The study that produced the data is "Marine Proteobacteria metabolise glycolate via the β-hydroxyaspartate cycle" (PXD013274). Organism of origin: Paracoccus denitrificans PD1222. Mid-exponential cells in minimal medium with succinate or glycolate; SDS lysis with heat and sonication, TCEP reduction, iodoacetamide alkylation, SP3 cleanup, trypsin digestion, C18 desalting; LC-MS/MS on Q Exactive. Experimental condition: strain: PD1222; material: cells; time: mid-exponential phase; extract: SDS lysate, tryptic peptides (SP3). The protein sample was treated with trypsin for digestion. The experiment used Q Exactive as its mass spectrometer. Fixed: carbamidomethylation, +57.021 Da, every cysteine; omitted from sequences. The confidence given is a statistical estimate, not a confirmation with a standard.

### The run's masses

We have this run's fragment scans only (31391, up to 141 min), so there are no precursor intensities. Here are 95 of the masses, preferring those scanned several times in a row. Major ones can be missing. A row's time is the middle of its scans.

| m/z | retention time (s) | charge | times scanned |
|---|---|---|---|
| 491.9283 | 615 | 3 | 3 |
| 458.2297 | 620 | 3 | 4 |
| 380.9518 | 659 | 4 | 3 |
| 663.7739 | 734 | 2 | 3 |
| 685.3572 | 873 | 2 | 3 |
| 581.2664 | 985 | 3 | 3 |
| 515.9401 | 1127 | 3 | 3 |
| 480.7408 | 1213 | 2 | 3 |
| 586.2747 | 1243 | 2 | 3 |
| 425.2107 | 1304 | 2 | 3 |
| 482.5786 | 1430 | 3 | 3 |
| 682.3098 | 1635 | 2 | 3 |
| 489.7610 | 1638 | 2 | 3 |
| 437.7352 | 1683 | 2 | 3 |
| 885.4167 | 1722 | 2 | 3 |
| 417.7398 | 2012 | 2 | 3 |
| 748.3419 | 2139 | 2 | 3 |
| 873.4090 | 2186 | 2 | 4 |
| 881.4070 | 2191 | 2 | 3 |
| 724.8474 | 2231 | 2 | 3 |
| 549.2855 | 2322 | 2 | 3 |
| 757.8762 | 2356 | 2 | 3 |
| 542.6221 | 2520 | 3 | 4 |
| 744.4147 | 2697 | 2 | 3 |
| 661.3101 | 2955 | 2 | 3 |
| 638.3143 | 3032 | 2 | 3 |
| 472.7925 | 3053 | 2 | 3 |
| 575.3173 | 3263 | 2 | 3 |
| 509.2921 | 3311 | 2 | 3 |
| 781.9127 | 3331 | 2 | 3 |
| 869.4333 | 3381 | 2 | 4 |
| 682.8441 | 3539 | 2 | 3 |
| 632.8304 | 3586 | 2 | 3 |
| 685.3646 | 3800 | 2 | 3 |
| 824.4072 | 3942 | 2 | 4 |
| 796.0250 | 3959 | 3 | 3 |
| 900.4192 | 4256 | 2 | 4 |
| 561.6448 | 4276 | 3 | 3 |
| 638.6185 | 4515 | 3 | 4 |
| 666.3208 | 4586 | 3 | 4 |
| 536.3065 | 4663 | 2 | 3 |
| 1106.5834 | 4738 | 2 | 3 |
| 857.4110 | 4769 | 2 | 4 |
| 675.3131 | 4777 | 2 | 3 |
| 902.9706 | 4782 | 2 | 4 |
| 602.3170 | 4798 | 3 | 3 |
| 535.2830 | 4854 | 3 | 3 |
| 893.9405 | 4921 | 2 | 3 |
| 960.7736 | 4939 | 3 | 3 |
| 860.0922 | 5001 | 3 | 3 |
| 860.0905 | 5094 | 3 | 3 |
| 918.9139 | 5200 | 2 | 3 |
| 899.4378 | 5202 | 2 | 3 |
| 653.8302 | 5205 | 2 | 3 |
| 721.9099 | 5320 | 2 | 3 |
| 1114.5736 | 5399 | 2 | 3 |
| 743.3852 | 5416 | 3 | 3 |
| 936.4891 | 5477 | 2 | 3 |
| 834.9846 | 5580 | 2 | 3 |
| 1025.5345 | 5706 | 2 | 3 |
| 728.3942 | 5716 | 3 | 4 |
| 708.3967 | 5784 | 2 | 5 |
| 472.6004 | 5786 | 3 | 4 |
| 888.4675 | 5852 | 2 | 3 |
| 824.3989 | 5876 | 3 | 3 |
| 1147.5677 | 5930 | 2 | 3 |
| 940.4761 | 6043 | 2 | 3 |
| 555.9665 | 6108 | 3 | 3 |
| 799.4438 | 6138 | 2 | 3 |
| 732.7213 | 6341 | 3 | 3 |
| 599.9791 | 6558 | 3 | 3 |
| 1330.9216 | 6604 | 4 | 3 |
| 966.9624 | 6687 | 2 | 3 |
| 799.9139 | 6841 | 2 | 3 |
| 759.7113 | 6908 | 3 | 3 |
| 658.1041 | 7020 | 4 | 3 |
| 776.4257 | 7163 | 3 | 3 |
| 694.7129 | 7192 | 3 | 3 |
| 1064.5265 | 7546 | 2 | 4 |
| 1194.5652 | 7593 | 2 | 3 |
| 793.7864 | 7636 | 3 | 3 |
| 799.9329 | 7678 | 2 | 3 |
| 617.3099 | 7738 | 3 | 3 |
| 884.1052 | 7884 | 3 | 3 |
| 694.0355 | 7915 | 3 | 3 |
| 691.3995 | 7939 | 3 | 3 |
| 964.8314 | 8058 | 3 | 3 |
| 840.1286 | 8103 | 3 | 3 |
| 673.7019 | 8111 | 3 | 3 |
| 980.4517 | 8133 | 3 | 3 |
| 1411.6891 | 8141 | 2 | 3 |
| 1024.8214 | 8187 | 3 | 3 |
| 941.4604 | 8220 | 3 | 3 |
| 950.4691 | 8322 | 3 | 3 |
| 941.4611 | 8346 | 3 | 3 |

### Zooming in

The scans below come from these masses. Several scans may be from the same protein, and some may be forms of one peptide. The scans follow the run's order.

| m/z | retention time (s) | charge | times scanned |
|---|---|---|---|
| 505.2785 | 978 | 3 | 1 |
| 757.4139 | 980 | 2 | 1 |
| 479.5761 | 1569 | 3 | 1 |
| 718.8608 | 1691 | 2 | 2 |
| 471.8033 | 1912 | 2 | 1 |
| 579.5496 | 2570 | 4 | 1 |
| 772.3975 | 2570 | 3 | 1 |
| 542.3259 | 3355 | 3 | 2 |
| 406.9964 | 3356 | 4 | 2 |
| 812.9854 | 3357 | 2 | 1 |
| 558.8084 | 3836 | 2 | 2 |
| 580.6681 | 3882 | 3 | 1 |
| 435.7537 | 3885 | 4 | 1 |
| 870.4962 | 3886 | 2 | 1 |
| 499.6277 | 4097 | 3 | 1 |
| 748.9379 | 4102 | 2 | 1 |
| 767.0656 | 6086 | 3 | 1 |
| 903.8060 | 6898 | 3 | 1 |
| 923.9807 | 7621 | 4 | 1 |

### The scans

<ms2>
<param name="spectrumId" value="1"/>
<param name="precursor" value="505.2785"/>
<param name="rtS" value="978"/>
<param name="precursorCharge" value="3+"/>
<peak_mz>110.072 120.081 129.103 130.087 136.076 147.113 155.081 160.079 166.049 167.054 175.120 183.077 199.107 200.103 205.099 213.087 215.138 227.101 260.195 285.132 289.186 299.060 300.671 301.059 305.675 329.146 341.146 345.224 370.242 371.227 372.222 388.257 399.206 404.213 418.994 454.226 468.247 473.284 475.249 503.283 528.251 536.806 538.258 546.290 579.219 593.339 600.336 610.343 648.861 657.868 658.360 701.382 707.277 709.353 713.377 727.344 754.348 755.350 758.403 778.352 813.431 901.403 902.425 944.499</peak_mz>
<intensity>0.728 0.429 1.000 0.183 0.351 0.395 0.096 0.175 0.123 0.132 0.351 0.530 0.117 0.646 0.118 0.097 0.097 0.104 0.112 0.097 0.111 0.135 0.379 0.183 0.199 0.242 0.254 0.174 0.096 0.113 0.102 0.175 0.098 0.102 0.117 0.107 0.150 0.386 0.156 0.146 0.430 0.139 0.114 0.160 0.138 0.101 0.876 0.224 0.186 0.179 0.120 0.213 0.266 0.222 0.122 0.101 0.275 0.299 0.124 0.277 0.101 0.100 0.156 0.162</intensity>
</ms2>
Peak assignments: y1-H2O (129.103), y1-NH3 (130.087), y1 (147.113), b2-NH3 (183.077), b2 (200.103), y2 (260.195), y5 2+ (300.671), b3 (329.146), PDQ internal (341.146), y3-NH3 (371.227), KDK internal (372.222), y3 (388.257), y4 (503.283), y9 2+ (536.806), y10 2+ (593.339), y5 (600.336), y11-H2O 2+ (648.861), y11 2+ (657.868), y6 (701.382), y12-NH3 2+ (713.377), y8 (944.499)
Best hit: AQELKDKTPDQLK - 0.99
Source protein: Large ribosomal subunit protein uL29 (rpmC, A1B035)
Probably mixed in: RNAGEPEFHQAVR, 3+, precursor 504.25. Ions: y1 (175.120), y3 (345.224), y4 (473.284), b5 (528.251), y5 (610.343), b7 (754.348)

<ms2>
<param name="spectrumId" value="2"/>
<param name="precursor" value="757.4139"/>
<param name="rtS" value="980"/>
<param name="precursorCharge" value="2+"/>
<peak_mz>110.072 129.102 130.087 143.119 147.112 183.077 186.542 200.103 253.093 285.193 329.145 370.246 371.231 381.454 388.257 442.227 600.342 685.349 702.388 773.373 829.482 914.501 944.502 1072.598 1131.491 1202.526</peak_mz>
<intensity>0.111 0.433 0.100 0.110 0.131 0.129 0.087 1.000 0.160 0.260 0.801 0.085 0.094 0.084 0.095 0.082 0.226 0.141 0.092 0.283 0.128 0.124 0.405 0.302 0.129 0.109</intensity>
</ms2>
The same neutral mass as scan 1, at another charge and at about the same time. Recurring here: that scan's b2, b3, y1, y3, y5 and y8.
Peak assignments: y1-H2O (129.102), y1-NH3 (130.087), y1 (147.112), b2-NH3 (183.077), b2 (200.103), b3 (329.145), y3-H2O (370.246), y3-NH3 (371.231), y3 (388.257), b4 (442.227), y5 (600.342), b6 (685.349), y7 (829.482), b8 (914.501), y8 (944.502), y9 (1072.598)
Best hit: AQELKDKTPDQLK - 0.99
Source protein: Large ribosomal subunit protein uL29 (rpmC, A1B035)

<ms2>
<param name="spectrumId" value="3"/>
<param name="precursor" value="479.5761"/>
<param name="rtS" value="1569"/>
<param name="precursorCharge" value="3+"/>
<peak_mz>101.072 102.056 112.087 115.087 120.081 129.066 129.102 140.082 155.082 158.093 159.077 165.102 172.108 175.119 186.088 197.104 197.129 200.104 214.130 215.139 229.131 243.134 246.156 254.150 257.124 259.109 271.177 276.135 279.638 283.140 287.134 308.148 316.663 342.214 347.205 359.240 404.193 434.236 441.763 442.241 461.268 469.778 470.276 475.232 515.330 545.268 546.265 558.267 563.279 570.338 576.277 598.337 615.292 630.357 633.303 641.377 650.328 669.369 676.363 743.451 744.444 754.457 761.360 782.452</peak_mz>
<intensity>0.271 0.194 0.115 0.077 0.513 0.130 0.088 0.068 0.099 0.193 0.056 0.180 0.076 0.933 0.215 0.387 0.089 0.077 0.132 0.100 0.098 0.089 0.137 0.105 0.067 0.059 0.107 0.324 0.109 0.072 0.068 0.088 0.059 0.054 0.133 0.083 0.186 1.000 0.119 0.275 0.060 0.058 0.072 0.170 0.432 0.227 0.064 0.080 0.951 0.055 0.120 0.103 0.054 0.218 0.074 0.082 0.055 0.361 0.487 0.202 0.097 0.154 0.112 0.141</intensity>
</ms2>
Peak assignments: Imm-Q (101.072), Imm-E (102.056), Imm-R-NH3 (112.087), Imm-F (120.081), y1-NH3 (158.093), TG internal (159.077), y3-H2O 2+ (165.102), QA-CO internal (172.108), y1 (175.119), GQ internal (186.088), QA internal (200.104), LE-CO internal (215.139), y2-NH3 (229.131), LE internal (243.134), y2 (246.156), QQ internal (257.124), b2-NH3 (259.109), b2 (276.135), TGQ internal (287.134), y3 (347.205), b3 (404.193), y4 (434.236), b4 (475.232), y5-H2O (545.268), b5-H2O (558.267), y5 (563.279), b5 (576.277), b6-H2O (615.292), b6 (633.303), y6 (676.363), b7 (761.360)
Best hit: FQQATGQLESTAR - 0.99
Source protein: Large ribosomal subunit protein uL29 (rpmC, A1B035)
Probably mixed in: GRLDGVAIR, 2+, precursor 478.79. Ions: b2 (214.130), y3 (359.240), b4 (442.241), y5 (515.330), y6 (630.357), b7 (669.369), b8 (782.452)

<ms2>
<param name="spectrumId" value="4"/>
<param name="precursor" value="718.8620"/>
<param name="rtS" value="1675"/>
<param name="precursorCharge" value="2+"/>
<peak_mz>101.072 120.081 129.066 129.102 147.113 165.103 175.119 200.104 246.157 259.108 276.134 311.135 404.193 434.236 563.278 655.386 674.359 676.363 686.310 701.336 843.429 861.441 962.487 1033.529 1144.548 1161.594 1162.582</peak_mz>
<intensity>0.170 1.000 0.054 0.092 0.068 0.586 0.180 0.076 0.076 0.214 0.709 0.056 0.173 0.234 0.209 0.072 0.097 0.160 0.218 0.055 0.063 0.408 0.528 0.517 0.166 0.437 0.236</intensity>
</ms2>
The same neutral mass as scan 3, at another charge, but 2 min later. The peaks in common include that scan's b2, b3, y1, y2, y4, y5 and y6.
Peak assignments: Imm-Q (101.072), Imm-F (120.081), y1 (175.119), QA internal (200.104), y2 (246.157), b2-NH3 (259.108), b2 (276.134), b3 (404.193), y4 (434.236), y5 (563.278), y6 (676.363), y8-H2O (843.429), y8 (861.441), y9 (962.487), y10 (1033.529), y11 (1161.594)
Best hit: FQQATGQLESTAR - 0.99
Source protein: Large ribosomal subunit protein uL29 (rpmC, A1B035)

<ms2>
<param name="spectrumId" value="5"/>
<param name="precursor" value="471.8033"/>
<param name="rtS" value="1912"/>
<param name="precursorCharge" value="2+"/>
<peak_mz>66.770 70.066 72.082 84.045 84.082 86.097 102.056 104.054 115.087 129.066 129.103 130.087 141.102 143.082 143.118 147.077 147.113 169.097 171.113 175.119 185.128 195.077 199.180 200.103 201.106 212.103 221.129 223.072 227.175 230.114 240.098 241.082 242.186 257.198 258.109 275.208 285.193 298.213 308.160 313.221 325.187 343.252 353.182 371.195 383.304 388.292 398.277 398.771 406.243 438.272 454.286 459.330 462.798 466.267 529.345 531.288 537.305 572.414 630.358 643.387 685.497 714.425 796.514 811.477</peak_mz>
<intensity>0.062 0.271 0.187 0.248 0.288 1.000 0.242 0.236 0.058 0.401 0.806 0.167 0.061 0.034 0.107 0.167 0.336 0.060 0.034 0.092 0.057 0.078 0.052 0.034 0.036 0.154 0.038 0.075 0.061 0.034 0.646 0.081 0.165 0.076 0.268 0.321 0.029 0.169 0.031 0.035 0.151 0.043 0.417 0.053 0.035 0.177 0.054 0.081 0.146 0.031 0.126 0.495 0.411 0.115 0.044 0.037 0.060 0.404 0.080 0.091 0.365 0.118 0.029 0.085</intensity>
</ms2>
Peak assignments: Imm-E-H2O (84.045), Imm-K-NH3 (84.082), Imm-L/I (86.097), a1 (102.056), y1-H2O (129.103), y1-NH3 (130.087), y1 (147.113), LA internal (185.128), LL-CO internal (199.180), LL internal (227.175), a2 (230.114), b2-H2O (240.098), b2-NH3 (241.082), LK internal (242.186), y2-H2O (257.198), b2 (258.109), y2 (275.208), LLA internal (298.213), ALK internal (313.221), y6 2+ (343.252), b3-H2O (353.182), b3 (371.195), y3 (388.292), y7-NH3 2+ (398.771), y4 (459.330), precursor-H2O 2+ (462.798), b4-H2O (466.267), b5-H2O (537.305), y5 (572.414), y6 (685.497)
Best hit: EQLLALKK - 0.99
Source protein: Large ribosomal subunit protein uL29 (rpmC, A1B035)

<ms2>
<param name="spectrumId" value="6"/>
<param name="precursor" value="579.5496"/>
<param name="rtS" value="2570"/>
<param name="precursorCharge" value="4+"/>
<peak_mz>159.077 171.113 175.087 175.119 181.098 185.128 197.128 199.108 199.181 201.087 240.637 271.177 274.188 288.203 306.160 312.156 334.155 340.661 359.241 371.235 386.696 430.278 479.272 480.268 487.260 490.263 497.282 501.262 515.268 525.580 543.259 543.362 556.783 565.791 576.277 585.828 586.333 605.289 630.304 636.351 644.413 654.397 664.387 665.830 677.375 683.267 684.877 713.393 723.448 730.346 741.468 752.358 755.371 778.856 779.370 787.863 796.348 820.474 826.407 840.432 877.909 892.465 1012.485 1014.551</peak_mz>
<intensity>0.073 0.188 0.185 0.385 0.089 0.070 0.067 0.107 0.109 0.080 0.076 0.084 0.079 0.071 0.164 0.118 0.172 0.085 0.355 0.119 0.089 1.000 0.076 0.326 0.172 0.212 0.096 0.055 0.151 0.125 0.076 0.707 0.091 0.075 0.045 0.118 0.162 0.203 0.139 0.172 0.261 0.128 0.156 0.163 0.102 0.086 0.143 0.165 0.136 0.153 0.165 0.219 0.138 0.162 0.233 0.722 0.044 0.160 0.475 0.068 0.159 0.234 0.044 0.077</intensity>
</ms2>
Peak assignments: PT-CO internal (171.113), y1 (175.119), PT-H2O internal (181.098), LA internal (185.128), PT internal (199.108), EA internal (201.087), y2-NH3 (271.177), y2 (288.203), b5 2+ (340.661), y3 (359.241), y7 2+ (371.235), y4 (430.278), b8 2+ (515.268), b13 3+ (525.580), b4 (543.259), y5 (543.362), b9-H2O 2+ (556.783), b9 2+ (565.791), b10 2+ (630.304), y6 (644.413), b11 2+ (665.830), y7-H2O (723.448), b12 2+ (730.346), y7 (741.468), b13-H2O 2+ (778.856), b6 (779.370), b13 2+ (787.863), b15-H2O 2+ (877.909), b7 (892.465), b8-NH3 (1012.485)
Best hit: ERQEHVLHTEAEDPTLAALR - 0.99
Source protein: Nitrilase/cyanide hydratase and apolipoprotein N-acyltransferase (Pden_2587, A1B580)

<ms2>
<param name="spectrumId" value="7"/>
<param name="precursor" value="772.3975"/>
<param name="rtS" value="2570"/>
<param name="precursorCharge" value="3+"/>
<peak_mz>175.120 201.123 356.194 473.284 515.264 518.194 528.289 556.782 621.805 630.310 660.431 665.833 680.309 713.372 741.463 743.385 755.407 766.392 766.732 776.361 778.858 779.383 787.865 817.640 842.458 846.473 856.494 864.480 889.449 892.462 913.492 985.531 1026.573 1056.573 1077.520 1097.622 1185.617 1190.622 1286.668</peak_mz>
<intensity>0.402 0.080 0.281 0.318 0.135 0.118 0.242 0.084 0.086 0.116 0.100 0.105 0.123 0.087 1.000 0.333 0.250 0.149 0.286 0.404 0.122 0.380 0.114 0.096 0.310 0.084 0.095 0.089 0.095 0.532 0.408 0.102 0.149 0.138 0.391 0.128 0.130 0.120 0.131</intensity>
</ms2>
The same neutral mass as scan 6, at another charge and at about the same time. Recurring here: scan 6's b6, b7, b8 2+, b10 2+, b11 2+, b13 2+, y1 and y7.
Peak assignments: y1 (175.120), b8 2+ (515.264), b9-H2O 2+ (556.782), b10-NH3 2+ (621.805), b10 2+ (630.310), b11 2+ (665.833), b5 (680.309), y7 (741.463), precursor-H2O 3+ (766.392), precursor-NH3 3+ (766.732), b13-H2O 2+ (778.858), b6 (779.383), b13 2+ (787.865), y8 (856.494), b7 (892.462), y9 (985.531), y10 (1056.573), y11 (1185.617), y12 (1286.668)
Best hit: ERQEHVLHTEAEDPTLAALR - 0.98
Source protein: Nitrilase/cyanide hydratase and apolipoprotein N-acyltransferase (Pden_2587, A1B580)

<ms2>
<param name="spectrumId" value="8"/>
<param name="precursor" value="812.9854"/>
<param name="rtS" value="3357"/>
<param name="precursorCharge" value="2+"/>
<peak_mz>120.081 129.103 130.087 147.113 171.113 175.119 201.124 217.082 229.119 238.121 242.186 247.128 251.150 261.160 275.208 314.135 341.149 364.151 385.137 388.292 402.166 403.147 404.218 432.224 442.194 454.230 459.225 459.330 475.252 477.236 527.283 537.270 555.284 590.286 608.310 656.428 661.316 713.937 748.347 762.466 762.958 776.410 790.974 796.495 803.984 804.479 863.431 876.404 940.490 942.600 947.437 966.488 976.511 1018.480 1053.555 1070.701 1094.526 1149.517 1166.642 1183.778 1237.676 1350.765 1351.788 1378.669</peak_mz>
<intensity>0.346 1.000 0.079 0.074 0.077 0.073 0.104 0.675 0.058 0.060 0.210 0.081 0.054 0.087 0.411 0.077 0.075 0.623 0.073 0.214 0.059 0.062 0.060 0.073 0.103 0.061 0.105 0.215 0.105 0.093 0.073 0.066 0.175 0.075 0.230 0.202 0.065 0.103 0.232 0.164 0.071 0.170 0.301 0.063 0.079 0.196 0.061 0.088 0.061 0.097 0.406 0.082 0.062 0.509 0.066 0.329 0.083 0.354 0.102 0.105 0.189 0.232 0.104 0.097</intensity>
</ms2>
Relative to scan 5, this peptide measures about 682.36 Da heavier. Recurring here: scan 5's y1, y2, y3 and y4. Shifted by that mass: that scan's b3 to 1053.555 (b9 here).
Peak assignments: y1-H2O (129.103), y1-NH3 (130.087), y1 (147.113), a2 (171.113), y2 (275.208), b3 (314.135), PDQ internal (341.149), y3 (388.292), b4 (442.194), PDQL internal (454.230), y4 (459.330), b9 2+ (527.283), b5-H2O (537.270), b5 (555.284), y11 2+ (656.428), y12 2+ (713.937), y13 2+ (762.466), precursor-H2O 2+ (803.984), precursor-NH3 2+ (804.479), y8 (942.600), b9 (1053.555), y9 (1070.701), b10 (1166.642), y10 (1183.778), b11 (1237.676), b12 (1350.765)
Best hit: TPDQLKEQLLALKK - 0.99
Source protein: Large ribosomal subunit protein uL29 (rpmC, A1B035)
Probably mixed in: SEFLMAAQSADADAAK, 2+, precursor 813.37. Ions: b2 (217.082), b3 (364.151), y4 (404.218), y5 (475.252), b4 (477.236), y7 (661.316), y8 (748.347), y9 (876.404), y11 (1018.480), y12 (1149.517)

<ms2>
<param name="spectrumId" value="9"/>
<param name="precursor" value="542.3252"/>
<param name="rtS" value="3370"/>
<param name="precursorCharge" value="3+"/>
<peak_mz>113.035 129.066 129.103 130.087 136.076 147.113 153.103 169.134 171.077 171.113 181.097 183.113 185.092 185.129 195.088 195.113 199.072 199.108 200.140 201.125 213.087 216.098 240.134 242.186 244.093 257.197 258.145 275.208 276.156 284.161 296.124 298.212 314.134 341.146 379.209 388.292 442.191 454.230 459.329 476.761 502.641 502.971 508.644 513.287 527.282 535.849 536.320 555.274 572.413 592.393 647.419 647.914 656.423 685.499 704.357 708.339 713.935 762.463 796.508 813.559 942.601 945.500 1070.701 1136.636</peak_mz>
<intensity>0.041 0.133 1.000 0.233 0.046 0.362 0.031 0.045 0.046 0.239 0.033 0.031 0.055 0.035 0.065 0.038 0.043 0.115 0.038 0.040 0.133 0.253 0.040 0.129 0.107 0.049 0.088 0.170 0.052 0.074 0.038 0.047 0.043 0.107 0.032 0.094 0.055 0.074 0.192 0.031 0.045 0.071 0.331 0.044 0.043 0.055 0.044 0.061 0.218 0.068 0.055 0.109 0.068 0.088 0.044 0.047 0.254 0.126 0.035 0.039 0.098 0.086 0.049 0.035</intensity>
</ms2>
Same neutral mass as scan 8, at another charge and at about the same time. Shared peaks include scan 8's y2, y3, y4, y8, y9, y11 2+, y12 2+ and y13 2+.
Peak assignments: y1-H2O (129.103), y1-NH3 (130.087), y1 (147.113), a2 (171.113), b2-H2O (181.097), PD-CO internal (185.092), LA internal (185.129), b2 (199.108), PD internal (213.087), DQ-CO internal (216.098), KE-H2O internal (240.134), LK internal (242.186), DQ internal (244.093), y2-H2O (257.197), KE internal (258.145), y2 (275.208), b3-H2O (296.124), LLA internal (298.212), b3 (314.134), PDQ internal (341.146), y3 (388.292), b4 (442.191), PDQL internal (454.230), y4 (459.329), y13 3+ (508.644), b9 2+ (527.282), y9 2+ (535.849), precursor-H2O 3+ (536.320), b5 (555.274), y5 (572.413), y10 2+ (592.393), y11-H2O 2+ (647.419), y11-NH3 2+ (647.914), y11 2+ (656.423), y6 (685.499), y12 2+ (713.935), y13 2+ (762.463), y7 (813.559), y8 (942.601), y9 (1070.701)
Best hit: TPDQLKEQLLALKK - 0.99
Source protein: Large ribosomal subunit protein uL29 (rpmC, A1B035)

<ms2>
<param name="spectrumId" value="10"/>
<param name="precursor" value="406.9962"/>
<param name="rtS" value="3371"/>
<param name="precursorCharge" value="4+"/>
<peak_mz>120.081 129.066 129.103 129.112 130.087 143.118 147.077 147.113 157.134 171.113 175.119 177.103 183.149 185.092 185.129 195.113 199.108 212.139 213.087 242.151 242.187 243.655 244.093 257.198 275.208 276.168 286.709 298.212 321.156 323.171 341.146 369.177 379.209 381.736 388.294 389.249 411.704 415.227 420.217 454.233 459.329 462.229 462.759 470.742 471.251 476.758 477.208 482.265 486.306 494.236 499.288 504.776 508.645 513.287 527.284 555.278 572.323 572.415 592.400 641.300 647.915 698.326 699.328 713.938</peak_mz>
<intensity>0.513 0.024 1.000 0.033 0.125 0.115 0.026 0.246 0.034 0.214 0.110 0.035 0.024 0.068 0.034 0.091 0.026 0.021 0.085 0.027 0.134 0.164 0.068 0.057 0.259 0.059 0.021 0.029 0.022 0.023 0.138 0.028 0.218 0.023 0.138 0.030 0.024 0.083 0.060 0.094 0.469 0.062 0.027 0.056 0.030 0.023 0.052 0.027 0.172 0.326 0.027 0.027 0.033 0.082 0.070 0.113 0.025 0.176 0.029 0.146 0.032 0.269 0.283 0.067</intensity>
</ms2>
Same neutral mass as scan 8, in a different charge state and at about the same time. Shared peaks include that scan's b5, b9 2+, y1, y2, y3, y4 and y12 2+.
Peak assignments: y1-H2O (129.103), y1-NH3 (130.087), y1 (147.113), a2 (171.113), b2 (199.108), y2-H2O (257.198), y2 (275.208), y5 2+ (286.709), LLA internal (298.212), PDQ internal (341.146), y13 4+ (381.736), y3 (388.294), PDQL internal (454.233), y4 (459.329), b8-NH3 2+ (462.229), b8 2+ (470.742), QLKE internal (499.288), y13 3+ (508.645), b9 2+ (527.284), b5 (555.278), y5 (572.415), y10 2+ (592.400), y11-NH3 2+ (647.915), y12 2+ (713.938)
Best hit: TPDQLKEQLLALKK - 0.99
Source protein: Large ribosomal subunit protein uL29 (rpmC, A1B035)

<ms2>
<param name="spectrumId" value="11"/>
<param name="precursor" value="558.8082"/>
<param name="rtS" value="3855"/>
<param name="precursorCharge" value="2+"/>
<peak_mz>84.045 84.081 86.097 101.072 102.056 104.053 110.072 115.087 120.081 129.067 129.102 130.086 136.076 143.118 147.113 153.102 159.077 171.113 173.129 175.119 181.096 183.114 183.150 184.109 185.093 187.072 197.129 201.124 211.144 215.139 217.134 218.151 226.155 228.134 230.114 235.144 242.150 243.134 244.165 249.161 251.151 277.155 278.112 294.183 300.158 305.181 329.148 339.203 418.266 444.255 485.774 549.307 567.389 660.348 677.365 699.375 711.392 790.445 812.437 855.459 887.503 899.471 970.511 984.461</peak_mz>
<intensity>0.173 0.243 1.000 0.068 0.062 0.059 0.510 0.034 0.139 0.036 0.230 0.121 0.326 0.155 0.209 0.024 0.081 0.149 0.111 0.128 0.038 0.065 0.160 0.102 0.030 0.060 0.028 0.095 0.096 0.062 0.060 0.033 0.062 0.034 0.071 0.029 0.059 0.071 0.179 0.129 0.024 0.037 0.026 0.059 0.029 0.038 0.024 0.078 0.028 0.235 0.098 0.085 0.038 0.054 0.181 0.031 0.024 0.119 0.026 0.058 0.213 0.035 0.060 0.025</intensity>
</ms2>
Peak assignments: Imm-Q-NH3 (84.045), Imm-K-NH3 (84.081), Imm-L/I (86.097), a2 (101.072), Imm-M (104.053), b2 (129.067), y1-H2O (129.102), y1-NH3 (130.086), y1 (147.113), GT internal (159.077), PL-CO internal (183.150), y2-NH3 (201.124), PL internal (211.144), y2 (218.151), b3 (230.114), LQ internal (242.150), y3 (305.181), PLQ internal (339.203), y4 (418.266), y8 2+ (444.255), y9-H2O 2+ (485.774), y5 (549.307), y6-NH3 (660.348), y6 (677.365), y7 (790.445), b8 (812.437), y8 (887.503), b9 (899.471), b10 (970.511)
Best hit: AGTPLQMLSAK - 0.90; alternatively ADLRDLAGSAK - 0.05
The evidence is split between these peptides.

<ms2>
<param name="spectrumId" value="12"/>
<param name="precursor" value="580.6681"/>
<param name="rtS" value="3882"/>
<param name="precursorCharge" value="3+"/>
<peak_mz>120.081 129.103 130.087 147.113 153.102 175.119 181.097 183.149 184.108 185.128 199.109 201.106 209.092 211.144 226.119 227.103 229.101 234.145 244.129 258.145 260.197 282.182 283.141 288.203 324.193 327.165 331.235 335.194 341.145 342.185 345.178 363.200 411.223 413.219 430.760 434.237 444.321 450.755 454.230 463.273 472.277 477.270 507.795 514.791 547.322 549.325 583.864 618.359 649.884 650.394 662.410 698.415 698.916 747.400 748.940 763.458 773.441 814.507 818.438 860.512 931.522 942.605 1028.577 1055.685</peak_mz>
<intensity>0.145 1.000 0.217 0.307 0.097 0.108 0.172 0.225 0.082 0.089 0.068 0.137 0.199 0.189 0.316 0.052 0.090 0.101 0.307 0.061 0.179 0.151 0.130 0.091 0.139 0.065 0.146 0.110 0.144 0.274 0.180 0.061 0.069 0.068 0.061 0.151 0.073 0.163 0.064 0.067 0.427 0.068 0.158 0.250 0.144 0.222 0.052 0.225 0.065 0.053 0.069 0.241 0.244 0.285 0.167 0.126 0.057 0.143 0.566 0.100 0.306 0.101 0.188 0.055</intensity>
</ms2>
Peak assignments: y1-H2O (129.103), y1-NH3 (130.087), y1 (147.113), b2-H2O (226.119), b2-NH3 (227.103), b2 (244.129), y2 (260.197), b3-H2O (327.165), y3 (331.235), PDQ internal (341.145), b3 (345.178), y4 (444.321), PDQL internal (454.230), y10-NH3 2+ (583.864), y11 2+ (649.884), y12 2+ (698.415), y12 2+ M+1 (698.916), y13 2+ (748.940), y7 (814.507), y8 (942.605), y9 (1055.685)
Best hit: DKTPDQLKEQLLALK - 0.99
Source protein: Large ribosomal subunit protein uL29 (rpmC, A1B035)
Probably mixed in: MPLAEALASTR, 2+, precursor 580.31. Ions: y1 (175.119), b2 (229.101), b3 (342.185), y3 (363.200), y4 (434.237), y5 (547.322), y6 (618.359), y7 (747.400), y8 (818.438), y9 (931.522), y10 (1028.577)

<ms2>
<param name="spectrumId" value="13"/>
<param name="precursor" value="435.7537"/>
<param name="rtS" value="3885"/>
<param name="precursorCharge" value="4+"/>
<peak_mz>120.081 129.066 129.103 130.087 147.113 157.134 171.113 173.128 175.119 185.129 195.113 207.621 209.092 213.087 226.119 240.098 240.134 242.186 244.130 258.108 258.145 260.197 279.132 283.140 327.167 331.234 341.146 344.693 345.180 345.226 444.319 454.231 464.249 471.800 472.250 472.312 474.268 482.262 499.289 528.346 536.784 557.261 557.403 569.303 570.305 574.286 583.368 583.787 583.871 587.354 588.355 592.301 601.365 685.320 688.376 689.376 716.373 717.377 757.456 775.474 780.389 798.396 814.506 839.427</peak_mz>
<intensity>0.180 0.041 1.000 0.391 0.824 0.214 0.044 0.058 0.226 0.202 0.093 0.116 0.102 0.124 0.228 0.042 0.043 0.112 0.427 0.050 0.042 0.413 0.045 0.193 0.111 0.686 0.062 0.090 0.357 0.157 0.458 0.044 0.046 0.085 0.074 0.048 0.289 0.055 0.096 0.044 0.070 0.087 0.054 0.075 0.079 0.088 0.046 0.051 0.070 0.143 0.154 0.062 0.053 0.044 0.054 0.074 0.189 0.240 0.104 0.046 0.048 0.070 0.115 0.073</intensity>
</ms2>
Same neutral mass as scan 12, at another charge and at about the same time. Shared peaks include that scan's b2, b3, y1, y2, y3, y4 and y7.
Peak assignments: y1-H2O (129.103), y1-NH3 (130.087), y1 (147.113), LA-CO internal (157.134), LA internal (185.129), PD internal (213.087), b2-H2O (226.119), EQ-H2O internal (240.098), KE-H2O internal (240.134), y2-H2O (242.186), b2 (244.130), EQ internal (258.108), KE internal (258.145), y2 (260.197), b5 2+ (279.132), b3-H2O (327.167), y3 (331.234), PDQ internal (341.146), b3 (345.180), y4 (444.319), PDQL internal (454.231), y8 2+ (471.800), QLKE internal (499.289), y9 2+ (528.346), b5 (557.261), y5 (557.403), y10-H2O 2+ (583.368), b10-NH3 2+ (583.787), b10 2+ (592.301), b6 (685.320), b7-H2O (780.389), b7 (798.396), y7 (814.506)
Best hit: DKTPDQLKEQLLALK - 0.99
Source protein: Large ribosomal subunit protein uL29 (rpmC, A1B035)

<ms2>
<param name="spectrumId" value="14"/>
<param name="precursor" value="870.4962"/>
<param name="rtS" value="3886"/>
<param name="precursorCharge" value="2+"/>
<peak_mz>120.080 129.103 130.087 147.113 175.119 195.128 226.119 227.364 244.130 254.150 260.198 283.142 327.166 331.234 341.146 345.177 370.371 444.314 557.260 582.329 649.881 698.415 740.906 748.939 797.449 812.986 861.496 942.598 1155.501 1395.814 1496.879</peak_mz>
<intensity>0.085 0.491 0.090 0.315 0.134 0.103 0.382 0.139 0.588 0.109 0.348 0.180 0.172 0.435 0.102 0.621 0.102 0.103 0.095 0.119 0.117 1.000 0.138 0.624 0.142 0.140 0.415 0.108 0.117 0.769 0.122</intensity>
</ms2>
The same neutral mass as scan 12, at another charge and at about the same time. The peaks in common include that scan's y1, y2, y3, y4, y8, y11 2+, y12 2+ and y13 2+.
Peak assignments: y1-H2O (129.103), y1-NH3 (130.087), y1 (147.113), b2-H2O (226.119), b2 (244.130), y2 (260.198), b3-H2O (327.166), y3 (331.234), PDQ internal (341.146), b3 (345.177), y4 (444.314), b5 (557.260), PDQLK internal (582.329), y11 2+ (649.881), y12 2+ (698.415), b13 2+ (740.906), y13 2+ (748.939), b14 2+ (797.449), y14 2+ (812.986), precursor-H2O 2+ (861.496), y8 (942.598), y12 (1395.814), y13 (1496.879)
Best hit: DKTPDQLKEQLLALK - 0.99
Source protein: Large ribosomal subunit protein uL29 (rpmC, A1B035)

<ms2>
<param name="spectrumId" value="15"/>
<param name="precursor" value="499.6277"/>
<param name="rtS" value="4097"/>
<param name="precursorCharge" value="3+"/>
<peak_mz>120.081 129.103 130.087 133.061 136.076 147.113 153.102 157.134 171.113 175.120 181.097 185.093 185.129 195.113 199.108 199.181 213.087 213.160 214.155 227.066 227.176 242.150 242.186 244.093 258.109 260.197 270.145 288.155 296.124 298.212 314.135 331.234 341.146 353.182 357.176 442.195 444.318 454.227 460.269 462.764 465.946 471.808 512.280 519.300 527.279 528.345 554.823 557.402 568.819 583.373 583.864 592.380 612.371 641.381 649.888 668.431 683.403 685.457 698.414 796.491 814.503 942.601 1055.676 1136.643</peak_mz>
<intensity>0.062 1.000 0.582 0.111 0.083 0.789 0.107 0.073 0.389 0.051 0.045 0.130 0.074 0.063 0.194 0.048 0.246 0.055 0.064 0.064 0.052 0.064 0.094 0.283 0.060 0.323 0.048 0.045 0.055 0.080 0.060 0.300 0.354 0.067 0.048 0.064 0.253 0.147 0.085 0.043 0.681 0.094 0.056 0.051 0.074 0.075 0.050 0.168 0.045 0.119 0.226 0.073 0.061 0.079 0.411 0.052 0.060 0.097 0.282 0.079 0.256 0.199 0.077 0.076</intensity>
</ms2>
Relative to scan 9, this peptide measures about 128.09 Da lighter. The peaks in common include scan 9's b2, b3, b4, b9 2+ and y1. Moved by the same mass: scan 9's y3 to 260.197 (y2 here), y4 to 331.234 (y3 here), y5 to 444.318 (y4 here), y6 to 557.402 (y5 here), y7 to 685.457 (y6 here).
Peak assignments: y1-H2O (129.103), y1-NH3 (130.087), y1 (147.113), LA-CO internal (157.134), a2 (171.113), b2-H2O (181.097), PD-CO internal (185.093), LA internal (185.129), b2 (199.108), LL-CO internal (199.181), PD internal (213.087), QL-CO internal (214.155), LL internal (227.176), QL internal (242.150), y2-H2O (242.186), DQ internal (244.093), EQ internal (258.109), y2 (260.197), b3-H2O (296.124), LLA internal (298.212), b3 (314.135), y3 (331.234), PDQ internal (341.146), DQL internal (357.176), b4 (442.195), y4 (444.318), PDQL internal (454.227), y12 3+ (465.946), y8 2+ (471.808), b9 2+ (527.279), y9 2+ (528.345), y5 (557.402), y10-H2O 2+ (583.373), y10-NH3 2+ (583.864), y10 2+ (592.380), y11-NH3 2+ (641.381), y11 2+ (649.888), y6-NH3 (668.431), y6 (685.457), y12 2+ (698.414), y7-H2O (796.491), y7 (814.503), y8 (942.601), y9 (1055.676)
Best hit: TPDQLKEQLLALK - 0.99
Source protein: Large ribosomal subunit protein uL29 (rpmC, A1B035)

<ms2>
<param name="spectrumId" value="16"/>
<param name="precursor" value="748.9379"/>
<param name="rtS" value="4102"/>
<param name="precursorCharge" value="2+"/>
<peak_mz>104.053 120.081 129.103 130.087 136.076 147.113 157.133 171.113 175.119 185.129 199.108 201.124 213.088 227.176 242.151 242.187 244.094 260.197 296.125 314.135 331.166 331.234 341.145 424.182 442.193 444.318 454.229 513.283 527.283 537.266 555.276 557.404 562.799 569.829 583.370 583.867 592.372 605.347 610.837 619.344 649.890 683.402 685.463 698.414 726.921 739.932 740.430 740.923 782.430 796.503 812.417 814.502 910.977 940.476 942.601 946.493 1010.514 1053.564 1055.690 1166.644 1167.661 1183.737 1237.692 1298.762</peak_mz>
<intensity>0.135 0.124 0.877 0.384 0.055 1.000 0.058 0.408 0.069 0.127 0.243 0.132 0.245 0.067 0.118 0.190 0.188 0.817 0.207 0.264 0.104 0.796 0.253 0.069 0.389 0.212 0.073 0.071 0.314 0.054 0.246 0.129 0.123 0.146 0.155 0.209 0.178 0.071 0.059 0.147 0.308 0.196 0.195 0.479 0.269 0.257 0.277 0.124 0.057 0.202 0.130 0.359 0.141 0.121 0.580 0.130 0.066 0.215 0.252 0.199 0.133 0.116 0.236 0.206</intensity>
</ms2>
The same neutral mass as scan 15, at another charge and at about the same time. Shared peaks include scan 15's y5, y6, y7, y8, y9, y10 2+, y11 2+ and y12 2+.
Peak assignments: y1-H2O (129.103), y1-NH3 (130.087), y1 (147.113), LA-CO internal (157.133), a2 (171.113), LA internal (185.129), b2 (199.108), PD internal (213.088), LL internal (227.176), QL internal (242.151), y2-H2O (242.187), DQ internal (244.094), y2 (260.197), b3-H2O (296.125), b3 (314.135), y3 (331.234), PDQ internal (341.145), b4-H2O (424.182), b4 (442.193), y4 (444.318), PDQL internal (454.229), b9 2+ (527.283), b5-H2O (537.266), b5 (555.276), y5 (557.404), y10-H2O 2+ (583.370), y10-NH3 2+ (583.867), y10 2+ (592.372), b11-NH3 2+ (610.837), b11 2+ (619.344), y11 2+ (649.890), y6 (685.463), y12 2+ (698.414), precursor-H2O 2+ (739.932), precursor-NH3 2+ (740.430), y7-H2O (796.503), b7 (812.417), y7 (814.502), b8 (940.476), y8 (942.601), b9 (1053.564), y9 (1055.690), b10 (1166.644), y10 (1183.737), b11 (1237.692), y11 (1298.762)
Best hit: TPDQLKEQLLALK - 0.99
Source protein: Large ribosomal subunit protein uL29 (rpmC, A1B035)

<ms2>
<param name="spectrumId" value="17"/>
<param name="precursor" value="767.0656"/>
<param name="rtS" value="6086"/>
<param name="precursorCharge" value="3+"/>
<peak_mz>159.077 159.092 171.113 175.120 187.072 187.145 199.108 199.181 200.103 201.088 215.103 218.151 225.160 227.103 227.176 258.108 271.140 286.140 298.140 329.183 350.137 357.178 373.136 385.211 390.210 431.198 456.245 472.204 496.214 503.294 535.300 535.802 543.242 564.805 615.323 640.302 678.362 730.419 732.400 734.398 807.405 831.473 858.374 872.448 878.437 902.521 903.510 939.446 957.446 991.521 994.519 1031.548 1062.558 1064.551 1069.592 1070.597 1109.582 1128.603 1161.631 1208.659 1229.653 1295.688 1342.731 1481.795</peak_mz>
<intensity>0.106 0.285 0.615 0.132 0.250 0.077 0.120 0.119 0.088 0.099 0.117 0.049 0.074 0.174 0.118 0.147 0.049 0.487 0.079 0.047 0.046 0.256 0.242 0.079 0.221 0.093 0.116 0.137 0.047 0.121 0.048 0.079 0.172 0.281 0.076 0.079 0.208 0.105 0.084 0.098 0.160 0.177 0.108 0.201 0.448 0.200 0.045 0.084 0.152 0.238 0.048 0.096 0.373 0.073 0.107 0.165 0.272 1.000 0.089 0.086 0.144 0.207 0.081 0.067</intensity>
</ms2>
Peak assignments: Imm-W (159.092), y1 (175.120), b2 (201.088), AAQ internal (271.140), PEA internal (298.140), TNL internal (329.183), y4 (390.210), b6-H2O (496.214), y5 (503.294), y11 2+ (564.805), y12 2+ (615.323), y7 (730.419), y8 (831.473), b9 (858.374), b10 (957.446), y10 (1031.548), y11 (1128.603), y12 (1229.653), y13 (1342.731)
Best hit: EAAQGGASWVLTPEATNLLGASR - 0.90
Source protein: Nitrilase/cyanide hydratase and apolipoprotein N-acyltransferase (Pden_2587, A1B580)
Probably mixed in: VAVDAVFDSVSVGTTFKDELAK, 3+, precursor 766.73. Ions: b2 (171.113), y2 (218.151), b4 (385.211), b5 (456.245), y10 (1109.582), y11 (1208.659), y12 (1295.688), y14 (1481.795)

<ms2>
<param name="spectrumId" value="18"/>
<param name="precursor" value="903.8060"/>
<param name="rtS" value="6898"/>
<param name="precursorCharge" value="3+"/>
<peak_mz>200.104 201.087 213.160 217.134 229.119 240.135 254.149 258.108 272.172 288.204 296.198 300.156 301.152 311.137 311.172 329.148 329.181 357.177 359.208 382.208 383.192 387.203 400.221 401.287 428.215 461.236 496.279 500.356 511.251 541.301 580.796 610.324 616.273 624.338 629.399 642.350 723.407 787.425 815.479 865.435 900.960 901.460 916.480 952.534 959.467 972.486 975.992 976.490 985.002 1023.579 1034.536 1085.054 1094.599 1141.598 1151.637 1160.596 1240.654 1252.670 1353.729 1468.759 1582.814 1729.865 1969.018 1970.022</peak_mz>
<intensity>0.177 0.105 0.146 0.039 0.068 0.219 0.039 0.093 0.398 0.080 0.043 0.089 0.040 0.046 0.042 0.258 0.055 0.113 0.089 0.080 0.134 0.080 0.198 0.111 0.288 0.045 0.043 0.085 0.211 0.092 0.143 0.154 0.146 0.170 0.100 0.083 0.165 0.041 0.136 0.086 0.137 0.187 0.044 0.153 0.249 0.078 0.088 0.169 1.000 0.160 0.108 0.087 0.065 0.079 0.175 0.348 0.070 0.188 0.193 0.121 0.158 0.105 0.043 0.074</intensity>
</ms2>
Peak assignments: b3 (200.104), AE internal (201.087), VL internal (213.160), EV internal (229.119), PAA internal (240.135), GAE internal (258.108), y2 (288.204), AEV internal (300.156), a4 (301.152), b4-H2O (311.137), b4 (329.148), GAEV internal (357.177), PAAF internal (387.203), a5 (400.221), y3 (401.287), b5 (428.215), y4 (500.356), b6 (541.301), PAAFND internal (616.273), b7-H2O (624.338), y5 (629.399), b7 (642.350), b8-H2O (723.407), y6 (815.479), y15 2+ (865.435), y16 2+ (900.960), y16 2+ M+1 (901.460), y7 (952.534), y18-H2O 2+ (975.992), y18-NH3 2+ (976.490), y18 2+ (985.002), y8 (1023.579), y19 2+ (1034.536), y20 2+ (1085.054), y9 (1094.599), y21 2+ (1141.598), y10 (1151.637), y11 (1252.670), y12 (1353.729), y13 (1468.759), y14 (1582.814), y15 (1729.865), y18 (1969.018), y18 M+1 (1970.022)
Best hit: AGAEVLTVPAAFNDTTGAAHWEVLLR - 0.99
Source protein: Nitrilase/cyanide hydratase and apolipoprotein N-acyltransferase (Pden_2587, A1B580)

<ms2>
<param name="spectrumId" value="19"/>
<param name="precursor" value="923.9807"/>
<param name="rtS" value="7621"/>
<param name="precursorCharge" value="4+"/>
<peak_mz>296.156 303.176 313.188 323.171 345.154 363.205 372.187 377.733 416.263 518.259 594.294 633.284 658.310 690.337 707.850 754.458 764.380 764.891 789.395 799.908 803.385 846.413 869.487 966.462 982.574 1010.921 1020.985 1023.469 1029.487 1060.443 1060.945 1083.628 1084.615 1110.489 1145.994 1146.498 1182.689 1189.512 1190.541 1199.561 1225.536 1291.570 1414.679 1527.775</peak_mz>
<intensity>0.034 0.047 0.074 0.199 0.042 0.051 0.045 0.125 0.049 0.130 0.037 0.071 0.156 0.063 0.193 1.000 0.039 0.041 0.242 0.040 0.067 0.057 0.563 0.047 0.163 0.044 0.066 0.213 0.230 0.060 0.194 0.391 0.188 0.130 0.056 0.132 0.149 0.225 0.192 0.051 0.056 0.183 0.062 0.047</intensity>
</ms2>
Peak assignments: y3 (303.176), y8 2+ (377.733), y4 (416.263), b13 2+ (658.310), b7 (690.337), b14 2+ (707.850), y8 (754.458), b15 2+ (764.380), b8 (789.395), b16 2+ (799.908), b9 (846.413), y9 (869.487), y10 (982.574), b21 2+ (1029.487), y11 (1083.628), y12 (1182.689), b25 2+ (1199.561), b14 (1414.679), b15 (1527.775)
Best hit: SHGHSLAVGPWGEVLADGGTEPGVSLVTLDPAAVLGAR - 0.90
Source protein: Nitrilase/cyanide hydratase and apolipoprotein N-acyltransferase (Pden_2587, A1B580)

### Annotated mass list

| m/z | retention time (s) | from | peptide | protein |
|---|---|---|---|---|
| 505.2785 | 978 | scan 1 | AQELKDKTPDQLK | rpmC |
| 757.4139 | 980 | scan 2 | AQELKDKTPDQLK | rpmC |
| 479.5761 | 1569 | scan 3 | FQQATGQLESTAR | rpmC |
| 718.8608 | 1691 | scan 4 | FQQATGQLESTAR | rpmC |
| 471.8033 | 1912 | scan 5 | EQLLALKK | rpmC |
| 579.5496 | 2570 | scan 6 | ERQEHVLHTEAEDPTLAALR | Nitrilase/cyanide hydratase and apolipoprotein N-acyltransferase (A1B580) |
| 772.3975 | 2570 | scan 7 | ERQEHVLHTEAEDPTLAALR | Nitrilase/cyanide hydratase and apolipoprotein N-acyltransferase (A1B580) |
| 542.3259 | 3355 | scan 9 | TPDQLKEQLLALKK | rpmC |
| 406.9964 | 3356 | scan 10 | TPDQLKEQLLALKK | rpmC |
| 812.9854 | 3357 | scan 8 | TPDQLKEQLLALKK | rpmC |
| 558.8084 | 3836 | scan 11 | AGTPLQMLSAK | - |
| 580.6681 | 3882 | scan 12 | DKTPDQLKEQLLALK | rpmC |
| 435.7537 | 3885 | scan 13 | DKTPDQLKEQLLALK | rpmC |
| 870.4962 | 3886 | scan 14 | DKTPDQLKEQLLALK | rpmC |
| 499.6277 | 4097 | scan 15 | TPDQLKEQLLALK | rpmC |
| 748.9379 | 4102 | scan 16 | TPDQLKEQLLALK | rpmC |
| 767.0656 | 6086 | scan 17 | EAAQGGASWVLTPEATNLLGASR | Nitrilase/cyanide hydratase and apolipoprotein N-acyltransferase (A1B580) |
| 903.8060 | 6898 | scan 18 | AGAEVLTVPAAFNDTTGAAHWEVLLR | Nitrilase/cyanide hydratase and apolipoprotein N-acyltransferase (A1B580) |
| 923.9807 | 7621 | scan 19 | SHGHSLAVGPWGEVLADGGTEPGVSLVTLDPAAVLGAR | Nitrilase/cyanide hydratase and apolipoprotein N-acyltransferase (A1B580) |

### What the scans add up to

- Scans 1, 2, 3, 4, 5, 8, 9, 10, 12, 13, 14, 15 and 16: 6 peptides of Large ribosomal subunit protein uL29 (rpmC, A1B035). These scans cover residues 27-47 and 54-66 of its 92 residues.
- Scans 6, 7, 17, 18 and 19: 4 peptides of Nitrilase/cyanide hydratase and apolipoprotein N-acyltransferase (Pden_2587, A1B580). These scans cover residues 31-73, 174-199 and 231-268 of its 283 residues.